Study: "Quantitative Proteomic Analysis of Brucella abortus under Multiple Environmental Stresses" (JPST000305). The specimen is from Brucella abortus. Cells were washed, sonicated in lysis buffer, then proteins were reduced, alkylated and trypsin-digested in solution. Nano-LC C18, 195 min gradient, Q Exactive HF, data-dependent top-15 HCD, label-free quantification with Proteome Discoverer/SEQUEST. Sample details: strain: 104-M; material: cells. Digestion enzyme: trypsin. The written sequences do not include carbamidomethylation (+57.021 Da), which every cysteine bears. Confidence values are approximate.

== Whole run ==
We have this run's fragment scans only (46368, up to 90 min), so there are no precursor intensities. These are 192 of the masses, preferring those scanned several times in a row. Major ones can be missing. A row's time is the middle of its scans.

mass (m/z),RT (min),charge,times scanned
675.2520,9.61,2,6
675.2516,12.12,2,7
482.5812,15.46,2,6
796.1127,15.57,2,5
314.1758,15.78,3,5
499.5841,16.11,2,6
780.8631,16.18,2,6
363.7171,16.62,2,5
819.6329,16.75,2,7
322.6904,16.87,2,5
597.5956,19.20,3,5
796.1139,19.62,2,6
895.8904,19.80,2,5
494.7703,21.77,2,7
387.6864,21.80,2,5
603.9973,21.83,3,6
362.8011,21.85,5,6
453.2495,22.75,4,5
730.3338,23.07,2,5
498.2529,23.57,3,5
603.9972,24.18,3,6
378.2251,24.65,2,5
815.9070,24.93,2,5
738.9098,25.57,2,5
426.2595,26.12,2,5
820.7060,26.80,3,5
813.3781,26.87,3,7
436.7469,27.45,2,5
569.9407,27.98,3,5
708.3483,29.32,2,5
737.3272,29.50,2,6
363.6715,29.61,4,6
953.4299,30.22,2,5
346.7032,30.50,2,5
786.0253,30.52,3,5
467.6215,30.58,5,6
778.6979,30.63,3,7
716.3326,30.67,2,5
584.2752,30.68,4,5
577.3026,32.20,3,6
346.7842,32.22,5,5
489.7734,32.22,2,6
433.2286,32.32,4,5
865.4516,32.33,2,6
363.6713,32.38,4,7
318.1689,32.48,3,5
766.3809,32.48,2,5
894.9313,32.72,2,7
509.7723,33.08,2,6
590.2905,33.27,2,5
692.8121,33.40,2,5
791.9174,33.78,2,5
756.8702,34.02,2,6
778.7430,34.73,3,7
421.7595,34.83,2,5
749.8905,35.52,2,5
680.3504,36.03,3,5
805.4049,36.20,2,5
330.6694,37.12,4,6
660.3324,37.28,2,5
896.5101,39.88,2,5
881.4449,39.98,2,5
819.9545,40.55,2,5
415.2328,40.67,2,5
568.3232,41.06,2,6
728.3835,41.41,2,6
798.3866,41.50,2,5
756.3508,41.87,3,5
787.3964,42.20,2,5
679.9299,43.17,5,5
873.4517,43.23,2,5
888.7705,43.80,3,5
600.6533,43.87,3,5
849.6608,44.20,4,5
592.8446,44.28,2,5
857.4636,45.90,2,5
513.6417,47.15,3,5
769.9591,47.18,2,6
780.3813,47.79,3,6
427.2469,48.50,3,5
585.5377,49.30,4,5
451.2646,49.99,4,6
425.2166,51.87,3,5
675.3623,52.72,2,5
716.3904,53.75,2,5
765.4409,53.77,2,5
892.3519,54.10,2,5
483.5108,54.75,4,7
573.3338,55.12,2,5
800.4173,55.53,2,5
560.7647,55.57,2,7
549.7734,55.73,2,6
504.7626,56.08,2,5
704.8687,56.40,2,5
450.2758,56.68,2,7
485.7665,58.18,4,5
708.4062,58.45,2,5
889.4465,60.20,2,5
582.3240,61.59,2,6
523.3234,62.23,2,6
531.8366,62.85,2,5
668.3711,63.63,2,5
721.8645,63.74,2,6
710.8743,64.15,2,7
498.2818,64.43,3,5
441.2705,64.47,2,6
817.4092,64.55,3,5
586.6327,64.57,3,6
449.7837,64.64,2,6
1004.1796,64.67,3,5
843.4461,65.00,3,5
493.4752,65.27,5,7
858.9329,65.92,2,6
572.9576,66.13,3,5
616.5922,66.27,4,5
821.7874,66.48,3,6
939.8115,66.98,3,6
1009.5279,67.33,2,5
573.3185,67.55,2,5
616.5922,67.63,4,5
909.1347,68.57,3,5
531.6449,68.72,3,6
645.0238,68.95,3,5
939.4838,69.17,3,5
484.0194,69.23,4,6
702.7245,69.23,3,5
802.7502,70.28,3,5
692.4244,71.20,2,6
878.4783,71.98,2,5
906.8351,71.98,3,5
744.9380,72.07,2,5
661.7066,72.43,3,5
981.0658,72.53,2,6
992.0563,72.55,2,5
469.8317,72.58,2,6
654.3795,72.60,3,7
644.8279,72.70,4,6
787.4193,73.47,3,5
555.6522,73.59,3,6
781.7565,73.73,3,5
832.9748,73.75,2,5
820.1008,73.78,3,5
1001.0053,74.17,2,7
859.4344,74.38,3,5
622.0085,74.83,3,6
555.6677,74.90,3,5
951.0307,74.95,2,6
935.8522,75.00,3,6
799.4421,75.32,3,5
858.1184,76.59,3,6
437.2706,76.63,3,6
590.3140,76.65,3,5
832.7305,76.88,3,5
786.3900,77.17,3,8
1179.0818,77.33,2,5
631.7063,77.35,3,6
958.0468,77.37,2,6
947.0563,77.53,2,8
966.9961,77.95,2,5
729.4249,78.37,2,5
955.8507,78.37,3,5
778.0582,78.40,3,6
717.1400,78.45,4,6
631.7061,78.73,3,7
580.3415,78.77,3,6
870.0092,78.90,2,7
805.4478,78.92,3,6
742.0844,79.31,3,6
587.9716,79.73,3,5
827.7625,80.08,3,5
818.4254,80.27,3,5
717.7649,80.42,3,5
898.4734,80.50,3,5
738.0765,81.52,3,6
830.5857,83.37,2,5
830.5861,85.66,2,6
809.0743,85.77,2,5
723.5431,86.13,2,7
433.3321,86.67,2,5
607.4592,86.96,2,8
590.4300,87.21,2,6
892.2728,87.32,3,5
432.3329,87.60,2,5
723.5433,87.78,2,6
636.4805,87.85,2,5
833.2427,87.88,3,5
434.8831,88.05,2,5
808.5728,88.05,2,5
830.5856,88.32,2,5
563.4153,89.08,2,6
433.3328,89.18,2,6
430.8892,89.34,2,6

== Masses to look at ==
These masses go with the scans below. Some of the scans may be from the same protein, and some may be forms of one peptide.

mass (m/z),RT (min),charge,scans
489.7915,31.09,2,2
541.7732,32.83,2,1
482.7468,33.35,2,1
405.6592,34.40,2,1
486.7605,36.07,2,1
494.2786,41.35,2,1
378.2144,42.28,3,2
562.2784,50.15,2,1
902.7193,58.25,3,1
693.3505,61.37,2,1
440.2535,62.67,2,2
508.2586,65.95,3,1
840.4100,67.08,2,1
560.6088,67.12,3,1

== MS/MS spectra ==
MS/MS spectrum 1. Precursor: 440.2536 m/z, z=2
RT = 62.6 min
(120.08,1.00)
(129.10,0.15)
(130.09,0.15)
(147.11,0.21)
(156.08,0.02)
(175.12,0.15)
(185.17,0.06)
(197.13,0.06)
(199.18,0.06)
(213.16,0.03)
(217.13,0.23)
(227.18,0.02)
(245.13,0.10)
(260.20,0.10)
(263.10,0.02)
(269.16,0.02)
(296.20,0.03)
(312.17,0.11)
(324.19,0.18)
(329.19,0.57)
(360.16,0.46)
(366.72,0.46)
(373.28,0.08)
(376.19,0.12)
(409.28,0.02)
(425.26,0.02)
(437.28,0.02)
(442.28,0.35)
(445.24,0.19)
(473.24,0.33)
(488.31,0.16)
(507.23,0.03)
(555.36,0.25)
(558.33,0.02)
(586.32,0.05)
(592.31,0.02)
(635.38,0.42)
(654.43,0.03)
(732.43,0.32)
Rank 1: FPFDIIK
How sure: confident
Next best: nothing close
Protein: Sensory box/GGDEF domain/EAL domain protein (BruAb1_0503, Q57EP0)
Marked peaks: 120.08 (immonium F); 129.10 (y1-H2O); 130.09 (y1-NH3); 147.11 (y1); 199.18 (int. II-CO); 217.13 (a2); 227.18 (int. II); 245.13 (b2); 260.20 (y2); 263.10 (int. FD); 360.16 (int. PFD); 366.72 (y6++); 373.28 (y3); 376.19 (int. FDI); 473.24 (int. PFDI); 488.31 (y4); 507.23 (b4); 586.32 (int. PFDII); 635.38 (y5); 732.43 (y6)

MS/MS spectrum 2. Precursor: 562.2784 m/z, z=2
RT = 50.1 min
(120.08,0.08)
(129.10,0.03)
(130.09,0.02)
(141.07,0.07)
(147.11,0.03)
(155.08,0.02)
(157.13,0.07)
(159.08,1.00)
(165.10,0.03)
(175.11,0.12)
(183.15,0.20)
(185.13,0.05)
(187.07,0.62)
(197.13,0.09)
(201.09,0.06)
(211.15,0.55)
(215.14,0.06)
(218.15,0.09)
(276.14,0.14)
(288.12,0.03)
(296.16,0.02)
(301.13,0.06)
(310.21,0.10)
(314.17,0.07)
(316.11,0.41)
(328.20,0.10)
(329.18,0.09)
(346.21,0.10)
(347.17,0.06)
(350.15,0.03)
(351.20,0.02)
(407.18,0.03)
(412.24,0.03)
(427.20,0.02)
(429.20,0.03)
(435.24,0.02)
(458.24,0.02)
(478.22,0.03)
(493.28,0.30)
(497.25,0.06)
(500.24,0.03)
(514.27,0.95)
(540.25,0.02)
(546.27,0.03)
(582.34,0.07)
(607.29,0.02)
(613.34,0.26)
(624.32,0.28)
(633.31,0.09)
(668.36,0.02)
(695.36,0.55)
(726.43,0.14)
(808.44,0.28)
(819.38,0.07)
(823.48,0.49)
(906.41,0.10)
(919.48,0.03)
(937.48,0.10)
Rank 1: DAELAMFQAK
How sure: confident
Next best: nothing close
Protein: Sensory box/GGDEF domain/EAL domain protein (BruAb1_0503, Q57EP0)
Marked peaks: 120.08 (immonium F); 129.10 (y1-H2O); 130.09 (y1-NH3); 147.11 (y1); 187.07 (b2); 218.15 (y2); 288.12 (a3); 296.16 (int. AEL-H2O); 314.17 (int. AEL); 316.11 (b3); 328.20 (y3-H2O); 329.18 (y3-NH3); 346.21 (y3); 347.17 (int. FQA); 350.15 (int. AMF); 407.18 (int. MFQ); 429.20 (b4); 478.22 (int. AMFQ); 493.28 (y4); 500.24 (b5); 607.29 (y5-NH3); 624.32 (y5); 695.36 (y6); 808.44 (y7); 906.41 (b8); 919.48 (y8-H2O); 937.48 (y8)
Probable second peptide in the scan: GGWPLVPGNAR, 2+, precursor 562.31. Ions: 301.13 (b3); 514.27 (y5); 613.34 (y6); 726.43 (y7); 823.48 (y8)

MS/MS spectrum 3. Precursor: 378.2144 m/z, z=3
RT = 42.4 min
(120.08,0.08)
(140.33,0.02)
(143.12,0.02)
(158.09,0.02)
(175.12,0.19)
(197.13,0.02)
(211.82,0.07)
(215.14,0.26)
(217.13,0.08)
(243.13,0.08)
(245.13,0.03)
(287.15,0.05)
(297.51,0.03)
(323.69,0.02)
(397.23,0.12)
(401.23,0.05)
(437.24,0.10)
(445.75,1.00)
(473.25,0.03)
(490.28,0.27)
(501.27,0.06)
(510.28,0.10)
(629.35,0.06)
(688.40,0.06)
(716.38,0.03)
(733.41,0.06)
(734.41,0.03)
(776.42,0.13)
Rank 1: IEPFRPAFR
How sure: confident
Next best: nothing close
Protein: Sensory box/GGDEF domain/EAL domain protein (BruAb1_0503, Q57EP0)
Marked peaks: 120.08 (immonium F); 158.09 (y1-NH3); 175.12 (y1); 215.14 (a2); 217.13 (int. PF-CO); 243.13 (b2); 245.13 (int. PF); 297.51 (y7+++); 323.69 (y5++); 397.23 (y6++); 401.23 (int. PFR); 437.24 (y7-NH3++); 445.75 (y7++); 473.25 (y4-NH3); 490.28 (y4); 501.27 (y8-H2O++); 510.28 (y8++); 629.35 (y5-NH3); 776.42 (y6-NH3)

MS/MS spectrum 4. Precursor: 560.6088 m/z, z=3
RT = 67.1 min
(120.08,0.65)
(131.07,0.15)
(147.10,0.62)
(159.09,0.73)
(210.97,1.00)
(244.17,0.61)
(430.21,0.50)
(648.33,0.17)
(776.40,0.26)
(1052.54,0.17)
Rank 1: AAEDLFAWQEQFPK
How sure: tentative
Next best: nothing close
Protein: Sensory box/GGDEF domain/EAL domain protein (BruAb1_0503, Q57EP0), if the peptide is right
Marked peaks: 120.08 (immonium F); 159.09 (immonium W); 244.17 (y2); 648.33 (y5); 776.40 (y6)

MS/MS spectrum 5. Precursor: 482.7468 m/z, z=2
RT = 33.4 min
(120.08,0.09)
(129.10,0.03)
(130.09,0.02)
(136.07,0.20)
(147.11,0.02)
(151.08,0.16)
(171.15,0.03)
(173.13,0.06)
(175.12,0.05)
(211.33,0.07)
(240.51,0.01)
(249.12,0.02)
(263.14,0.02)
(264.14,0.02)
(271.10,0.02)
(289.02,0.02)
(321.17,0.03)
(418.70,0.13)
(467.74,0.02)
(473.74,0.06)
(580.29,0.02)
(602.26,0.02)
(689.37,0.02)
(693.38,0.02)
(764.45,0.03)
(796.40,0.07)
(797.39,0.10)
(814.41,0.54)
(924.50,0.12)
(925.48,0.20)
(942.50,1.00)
Rank 1: unassigned

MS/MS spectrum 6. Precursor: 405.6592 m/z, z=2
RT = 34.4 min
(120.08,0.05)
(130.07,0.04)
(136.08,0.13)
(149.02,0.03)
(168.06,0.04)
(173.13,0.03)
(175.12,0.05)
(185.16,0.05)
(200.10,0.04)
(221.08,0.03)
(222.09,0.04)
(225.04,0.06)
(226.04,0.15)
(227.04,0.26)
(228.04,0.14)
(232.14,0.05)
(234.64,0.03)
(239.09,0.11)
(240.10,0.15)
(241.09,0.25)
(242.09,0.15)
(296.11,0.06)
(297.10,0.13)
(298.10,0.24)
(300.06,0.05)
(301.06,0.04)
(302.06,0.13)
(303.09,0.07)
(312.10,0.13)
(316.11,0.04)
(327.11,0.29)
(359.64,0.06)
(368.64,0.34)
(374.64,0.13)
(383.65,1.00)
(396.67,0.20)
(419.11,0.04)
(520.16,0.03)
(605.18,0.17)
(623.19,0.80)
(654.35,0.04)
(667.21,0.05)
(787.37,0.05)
Rank 1: none found

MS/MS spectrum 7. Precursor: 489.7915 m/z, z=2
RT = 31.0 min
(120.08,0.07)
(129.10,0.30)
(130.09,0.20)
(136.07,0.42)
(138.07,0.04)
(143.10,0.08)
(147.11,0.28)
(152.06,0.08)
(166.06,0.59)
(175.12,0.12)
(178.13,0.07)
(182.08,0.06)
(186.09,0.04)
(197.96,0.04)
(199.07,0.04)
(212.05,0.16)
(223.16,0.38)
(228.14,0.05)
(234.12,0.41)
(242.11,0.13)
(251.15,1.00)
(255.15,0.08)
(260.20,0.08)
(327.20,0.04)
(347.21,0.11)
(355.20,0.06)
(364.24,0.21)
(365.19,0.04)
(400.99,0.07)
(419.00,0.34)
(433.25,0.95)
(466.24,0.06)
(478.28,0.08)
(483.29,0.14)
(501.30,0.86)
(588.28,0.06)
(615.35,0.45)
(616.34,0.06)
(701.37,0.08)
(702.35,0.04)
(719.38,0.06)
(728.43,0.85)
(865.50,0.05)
Rank 1: IHLNPGSLK
How sure: confident
Next best: nothing close
Protein: Sensory box/GGDEF domain/EAL domain protein (BruAb1_0503, Q57EP0)
Marked peaks: 129.10 (y1-H2O); 130.09 (y1-NH3); 147.11 (y1); 223.16 (a2); 228.14 (int. LN); 242.11 (int. PGS); 251.15 (b2); 260.20 (y2); 355.20 (int. PGSL); 364.24 (b3); 365.19 (int. HLN); 433.25 (y8++); 478.28 (b4); 483.29 (y5-H2O); 501.30 (y5); 615.35 (y6); 701.37 (b7-H2O); 702.35 (b7-NH3); 719.38 (b7); 728.43 (y7); 865.50 (y8)

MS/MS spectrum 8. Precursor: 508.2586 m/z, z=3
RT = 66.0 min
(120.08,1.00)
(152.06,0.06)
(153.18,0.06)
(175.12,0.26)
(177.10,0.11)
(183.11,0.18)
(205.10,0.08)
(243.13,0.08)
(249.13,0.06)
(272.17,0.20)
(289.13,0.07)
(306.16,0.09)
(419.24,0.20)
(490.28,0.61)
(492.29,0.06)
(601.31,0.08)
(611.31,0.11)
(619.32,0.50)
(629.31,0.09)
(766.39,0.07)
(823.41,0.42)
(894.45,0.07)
Rank 1: LEEGTVAGFEALMR
How sure: confident
Next best: nothing close
Protein: Sensory box/GGDEF domain/EAL domain protein (BruAb1_0503, Q57EP0)
Marked peaks: 120.08 (immonium F); 175.12 (y1); 177.10 (int. GF-CO); 205.10 (int. GF); 243.13 (b2); 289.13 (y2-NH3); 306.16 (y2); 419.24 (y3); 490.28 (y4); 601.31 (y5-H2O); 611.31 (b6-H2O); 619.32 (y5); 629.31 (b6); 766.39 (y6); 823.41 (y7); 894.45 (y8)

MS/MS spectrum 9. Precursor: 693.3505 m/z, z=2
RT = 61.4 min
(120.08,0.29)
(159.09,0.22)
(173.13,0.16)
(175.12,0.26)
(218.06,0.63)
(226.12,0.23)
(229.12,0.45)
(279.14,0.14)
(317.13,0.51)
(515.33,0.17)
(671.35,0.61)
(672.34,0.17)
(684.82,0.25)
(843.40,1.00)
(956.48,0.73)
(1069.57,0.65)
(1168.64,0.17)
Rank 1: GCVLLGDLGYYR
How sure: confident
Next best: nothing close
Protein: Acetyltransferase, GNAT family (BruAb1_1540, Q57BW6)
Marked peaks: 175.12 (y1); 218.06 (b2); 229.12 (int. DL); 317.13 (b3); 671.35 (y5); 843.40 (y7); 956.48 (y8); 1069.57 (y9); 1168.64 (y10)

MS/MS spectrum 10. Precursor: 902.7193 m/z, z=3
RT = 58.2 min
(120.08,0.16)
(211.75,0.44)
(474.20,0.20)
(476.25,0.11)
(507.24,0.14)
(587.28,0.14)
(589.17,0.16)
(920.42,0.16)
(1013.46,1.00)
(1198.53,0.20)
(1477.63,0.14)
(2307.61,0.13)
Rank 1: QMGCEYVQSFMFGQPTSHDEATR
How sure: tentative
Next best: nothing close
Protein: Sensory box/GGDEF domain/EAL domain protein (BruAb1_0503, Q57EP0), if the peptide is right
Marked peaks: 120.08 (immonium F); 476.25 (y4); 507.24 (y9++); 589.17 (b5-NH3); 1013.46 (y9); 1198.53 (y11)

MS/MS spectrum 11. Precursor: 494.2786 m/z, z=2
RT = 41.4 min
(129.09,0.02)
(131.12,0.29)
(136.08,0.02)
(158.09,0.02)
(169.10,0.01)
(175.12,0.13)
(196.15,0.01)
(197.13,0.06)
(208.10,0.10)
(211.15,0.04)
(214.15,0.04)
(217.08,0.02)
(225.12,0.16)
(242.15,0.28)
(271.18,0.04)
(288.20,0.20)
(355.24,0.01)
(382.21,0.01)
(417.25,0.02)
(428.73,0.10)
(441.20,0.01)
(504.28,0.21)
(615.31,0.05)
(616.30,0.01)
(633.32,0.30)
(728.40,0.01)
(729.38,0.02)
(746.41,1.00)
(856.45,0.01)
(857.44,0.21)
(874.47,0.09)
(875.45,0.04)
Rank 1: LQLESELR
How sure: confident
Next best: nothing close
Protein: Sensory box/GGDEF domain/EAL domain protein (BruAb1_0503, Q57EP0)
Marked peaks: 158.09 (y1-NH3); 175.12 (y1); 214.15 (a2); 217.08 (int. ES); 225.12 (b2-NH3); 242.15 (b2); 271.18 (y2-NH3); 288.20 (y2); 355.24 (b3); 417.25 (y3); 428.73 (y7-H2O++); 504.28 (y4); 615.31 (y5-H2O); 616.30 (y5-NH3); 633.32 (y5); 728.40 (y6-H2O); 729.38 (y6-NH3); 746.41 (y6); 857.44 (y7-NH3); 874.47 (y7)

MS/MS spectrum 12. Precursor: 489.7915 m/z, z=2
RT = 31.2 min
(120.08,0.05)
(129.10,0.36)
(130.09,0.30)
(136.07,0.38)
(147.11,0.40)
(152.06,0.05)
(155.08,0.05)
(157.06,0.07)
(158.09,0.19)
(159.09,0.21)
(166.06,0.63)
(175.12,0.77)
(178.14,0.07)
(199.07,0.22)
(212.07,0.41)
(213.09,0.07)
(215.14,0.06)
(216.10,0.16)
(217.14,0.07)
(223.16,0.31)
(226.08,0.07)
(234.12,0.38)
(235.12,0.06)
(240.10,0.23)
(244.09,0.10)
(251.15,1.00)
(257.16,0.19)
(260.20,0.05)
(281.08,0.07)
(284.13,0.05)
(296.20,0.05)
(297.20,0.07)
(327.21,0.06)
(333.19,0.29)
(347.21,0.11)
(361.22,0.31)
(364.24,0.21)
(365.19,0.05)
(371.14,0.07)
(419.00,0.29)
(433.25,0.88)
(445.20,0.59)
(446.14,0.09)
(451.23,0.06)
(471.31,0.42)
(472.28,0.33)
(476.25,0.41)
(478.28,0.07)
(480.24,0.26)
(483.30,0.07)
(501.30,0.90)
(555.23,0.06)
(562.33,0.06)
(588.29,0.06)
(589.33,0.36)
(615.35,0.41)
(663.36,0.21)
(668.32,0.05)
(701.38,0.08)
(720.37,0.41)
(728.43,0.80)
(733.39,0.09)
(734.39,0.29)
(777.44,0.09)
The same precursor as scan 7 and at about the same time. Shared peaks include that scan's b3, b4, y1, y2, y5, y6, y7 and y8++.
Rank 1: IHLNPGSLK
How sure: confident
Next best: nothing close
Protein: Sensory box/GGDEF domain/EAL domain protein (BruAb1_0503, Q57EP0)
Marked peaks: 129.10 (y1-H2O); 130.09 (y1-NH3); 147.11 (y1); 223.16 (a2); 251.15 (b2); 260.20 (y2); 364.24 (b3); 365.19 (int. HLN); 433.25 (y8++); 478.28 (b4); 483.30 (y5-H2O); 501.30 (y5); 615.35 (y6); 701.38 (b7-H2O); 728.43 (y7)

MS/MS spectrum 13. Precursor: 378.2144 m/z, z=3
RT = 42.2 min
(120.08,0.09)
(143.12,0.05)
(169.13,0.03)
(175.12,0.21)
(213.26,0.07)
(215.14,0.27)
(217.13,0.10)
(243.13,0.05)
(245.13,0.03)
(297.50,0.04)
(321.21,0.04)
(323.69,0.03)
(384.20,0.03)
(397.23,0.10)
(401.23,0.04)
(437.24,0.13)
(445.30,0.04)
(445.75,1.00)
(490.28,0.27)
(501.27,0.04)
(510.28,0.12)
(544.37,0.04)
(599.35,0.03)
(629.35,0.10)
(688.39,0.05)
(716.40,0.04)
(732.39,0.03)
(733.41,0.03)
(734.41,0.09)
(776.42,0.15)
Same precursor as scan 3 and at about the same time. Recurring here: that scan's b2, y1, y4, y5++, y6++, y7++, y7+++ and y8++.
Rank 1: IEPFRPAFR
How sure: confident
Next best: nothing close
Protein: Sensory box/GGDEF domain/EAL domain protein (BruAb1_0503, Q57EP0)
Marked peaks: 120.08 (immonium F); 175.12 (y1); 215.14 (a2); 217.13 (int. PF-CO); 243.13 (b2); 245.13 (int. PF); 297.50 (y7+++); 323.69 (y5++); 397.23 (y6++); 401.23 (int. PFR); 437.24 (y7-NH3++); 445.75 (y7++); 490.28 (y4); 501.27 (y8-H2O++); 510.28 (y8++); 629.35 (y5-NH3); 776.42 (y6-NH3)

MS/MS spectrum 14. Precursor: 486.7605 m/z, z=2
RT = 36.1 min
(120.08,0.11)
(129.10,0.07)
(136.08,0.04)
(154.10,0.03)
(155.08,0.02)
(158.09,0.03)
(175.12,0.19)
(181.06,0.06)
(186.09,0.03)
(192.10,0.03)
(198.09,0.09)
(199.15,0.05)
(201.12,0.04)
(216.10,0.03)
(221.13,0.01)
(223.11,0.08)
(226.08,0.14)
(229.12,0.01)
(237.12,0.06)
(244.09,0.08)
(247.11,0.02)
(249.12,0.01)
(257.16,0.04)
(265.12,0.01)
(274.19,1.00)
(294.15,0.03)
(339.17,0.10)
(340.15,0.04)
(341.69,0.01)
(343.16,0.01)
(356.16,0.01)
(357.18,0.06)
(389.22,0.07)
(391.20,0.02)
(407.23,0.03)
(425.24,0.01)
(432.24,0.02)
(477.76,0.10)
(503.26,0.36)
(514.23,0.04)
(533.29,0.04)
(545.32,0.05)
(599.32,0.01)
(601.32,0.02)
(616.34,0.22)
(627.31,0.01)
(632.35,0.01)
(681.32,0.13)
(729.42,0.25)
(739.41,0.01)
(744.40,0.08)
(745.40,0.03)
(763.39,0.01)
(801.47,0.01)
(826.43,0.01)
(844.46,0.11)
Rank 1: QDLINDVR
How sure: confident
Next best: nothing close
Protein: Sensory box/GGDEF domain/EAL domain protein (BruAb1_0503, Q57EP0)
Marked peaks: 158.09 (y1-NH3); 175.12 (y1); 201.12 (int. DL-CO); 216.10 (a2); 226.08 (b2-H2O); 229.12 (int. DL); 244.09 (b2); 257.16 (y2-NH3); 274.19 (y2); 339.17 (b3-H2O); 340.15 (b3-NH3); 343.16 (int. IND); 357.18 (b3); 389.22 (y3); 477.76 (parent-H2O++); 503.26 (y4); 599.32 (y5-NH3); 616.34 (y5); 681.32 (b6-H2O); 729.42 (y6); 844.46 (y7)

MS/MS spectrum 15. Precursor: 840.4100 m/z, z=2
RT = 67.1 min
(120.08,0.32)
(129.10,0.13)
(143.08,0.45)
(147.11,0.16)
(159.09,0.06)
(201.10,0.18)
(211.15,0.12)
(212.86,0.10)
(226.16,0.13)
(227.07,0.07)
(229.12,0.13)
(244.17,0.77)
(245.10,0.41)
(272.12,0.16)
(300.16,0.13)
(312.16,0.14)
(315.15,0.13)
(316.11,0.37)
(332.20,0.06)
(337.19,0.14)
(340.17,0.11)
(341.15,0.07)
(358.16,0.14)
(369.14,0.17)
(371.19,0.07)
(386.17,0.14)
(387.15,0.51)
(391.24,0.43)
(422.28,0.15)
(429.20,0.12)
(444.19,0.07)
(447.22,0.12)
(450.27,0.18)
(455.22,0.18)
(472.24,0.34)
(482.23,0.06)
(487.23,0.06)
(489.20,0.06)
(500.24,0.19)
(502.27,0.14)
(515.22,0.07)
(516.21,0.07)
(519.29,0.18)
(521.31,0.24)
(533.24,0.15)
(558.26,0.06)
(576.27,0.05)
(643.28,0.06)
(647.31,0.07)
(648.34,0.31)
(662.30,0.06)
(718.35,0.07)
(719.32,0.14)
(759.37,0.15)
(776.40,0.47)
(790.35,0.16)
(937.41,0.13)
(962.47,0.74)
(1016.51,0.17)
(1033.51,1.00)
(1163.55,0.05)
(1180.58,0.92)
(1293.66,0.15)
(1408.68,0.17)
Rank 1: AAEDLFAWQEQFPK
How sure: confident
Next best: nothing close
Protein: Sensory box/GGDEF domain/EAL domain protein (BruAb1_0503, Q57EP0)
Marked peaks: 120.08 (immonium F); 129.10 (y1-H2O); 143.08 (b2); 147.11 (y1); 159.09 (immonium W); 226.16 (y2-H2O); 229.12 (int. DL); 244.17 (y2); 272.12 (b3); 315.15 (int. WQ); 316.11 (int. AED); 332.20 (int. LFA); 358.16 (int. EDL); 369.14 (b4-H2O); 387.15 (b4); 391.24 (y3); 429.20 (int. AEDL); 444.19 (int. WQE); 447.22 (int. DLFA); 472.24 (a5); 482.23 (b5-H2O); 500.24 (b5); 502.27 (y4-NH3); 515.22 (int. AWQE); 519.29 (y4); 647.31 (b6); 648.34 (y5); 718.35 (b7); 759.37 (y6-NH3); 776.40 (y6); 962.47 (y7); 1033.51 (y8); 1163.55 (y9-NH3); 1180.58 (y9); 1293.66 (y10)

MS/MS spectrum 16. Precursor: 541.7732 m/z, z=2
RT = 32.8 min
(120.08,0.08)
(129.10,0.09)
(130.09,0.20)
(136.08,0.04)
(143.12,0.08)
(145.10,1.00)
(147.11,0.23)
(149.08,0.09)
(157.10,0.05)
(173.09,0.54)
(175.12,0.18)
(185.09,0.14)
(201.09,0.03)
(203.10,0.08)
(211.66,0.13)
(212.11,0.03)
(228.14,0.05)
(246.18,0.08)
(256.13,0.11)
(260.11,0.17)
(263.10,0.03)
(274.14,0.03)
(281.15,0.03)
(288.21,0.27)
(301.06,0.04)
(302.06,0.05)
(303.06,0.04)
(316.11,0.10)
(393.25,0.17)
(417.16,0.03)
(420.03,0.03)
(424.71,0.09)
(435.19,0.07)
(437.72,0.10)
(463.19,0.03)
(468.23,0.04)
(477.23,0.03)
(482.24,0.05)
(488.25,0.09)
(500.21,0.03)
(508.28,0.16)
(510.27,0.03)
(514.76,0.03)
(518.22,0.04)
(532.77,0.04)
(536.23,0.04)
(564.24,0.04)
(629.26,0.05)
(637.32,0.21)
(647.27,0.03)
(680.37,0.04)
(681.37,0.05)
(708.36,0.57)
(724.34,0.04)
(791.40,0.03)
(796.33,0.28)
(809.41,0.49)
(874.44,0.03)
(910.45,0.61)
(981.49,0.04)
Rank 1: TATTAEDFVK
How sure: confident
Next best: nothing close
Protein: Sensory box/GGDEF domain/EAL domain protein (BruAb1_0503, Q57EP0)
Marked peaks: 120.08 (immonium F); 129.10 (y1-H2O); 130.09 (y1-NH3); 145.10 (a2); 147.11 (y1); 173.09 (b2); 185.09 (int. TT-H2O); 201.09 (int. AE); 203.10 (int. TT); 246.18 (y2); 256.13 (b3-H2O); 263.10 (int. DF); 316.11 (int. AED); 393.25 (y3); 417.16 (int. TAED); 463.19 (int. AEDF); 482.24 (y9-H2O++); 508.28 (y4); 532.77 (parent-H2O++); 637.32 (y5); 708.36 (y6); 809.41 (y7); 910.45 (y8); 981.49 (y9)

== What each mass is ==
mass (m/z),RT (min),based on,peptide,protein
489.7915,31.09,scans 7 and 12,IHLNPGSLK,Sensory box/GGDEF domain/EAL domain protein (Q57EP0)
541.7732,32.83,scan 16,TATTAEDFVK,Sensory box/GGDEF domain/EAL domain protein (Q57EP0)
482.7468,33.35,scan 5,no label,-
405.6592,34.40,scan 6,no label,-
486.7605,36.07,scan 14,QDLINDVR,Sensory box/GGDEF domain/EAL domain protein (Q57EP0)
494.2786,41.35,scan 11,LQLESELR,Sensory box/GGDEF domain/EAL domain protein (Q57EP0)
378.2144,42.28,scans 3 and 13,IEPFRPAFR,Sensory box/GGDEF domain/EAL domain protein (Q57EP0)
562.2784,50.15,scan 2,DAELAMFQAK,Sensory box/GGDEF domain/EAL domain protein (Q57EP0)
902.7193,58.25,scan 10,QMGCEYVQSFMFGQPTSHDEATR (uncertain),"Sensory box/GGDEF domain/EAL domain protein (Q57EP0), if the peptide is right"
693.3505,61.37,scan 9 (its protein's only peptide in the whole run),GCVLLGDLGYYR,"Acetyltransferase, GNAT family (Q57BW6) (rests on one peptide)"
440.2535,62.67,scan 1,FPFDIIK,Sensory box/GGDEF domain/EAL domain protein (Q57EP0)
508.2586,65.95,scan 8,LEEGTVAGFEALMR,Sensory box/GGDEF domain/EAL domain protein (Q57EP0)
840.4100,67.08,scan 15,AAEDLFAWQEQFPK,Sensory box/GGDEF domain/EAL domain protein (Q57EP0)
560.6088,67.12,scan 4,AAEDLFAWQEQFPK (uncertain),"Sensory box/GGDEF domain/EAL domain protein (Q57EP0), if the peptide is right"

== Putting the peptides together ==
- Scans 1, 2, 3, 7, 8, 11, 12, 13, 14, 15 and 16: 9 peptides of Sensory box/GGDEF domain/EAL domain protein (BruAb1_0503, Q57EP0). These scans cover residues 667-686, 693-701, 708-715, 733-746, 781-794, 811-818, 824-832 and 879-885 of its 964 residues. Scans 4 and 10 may belong here too.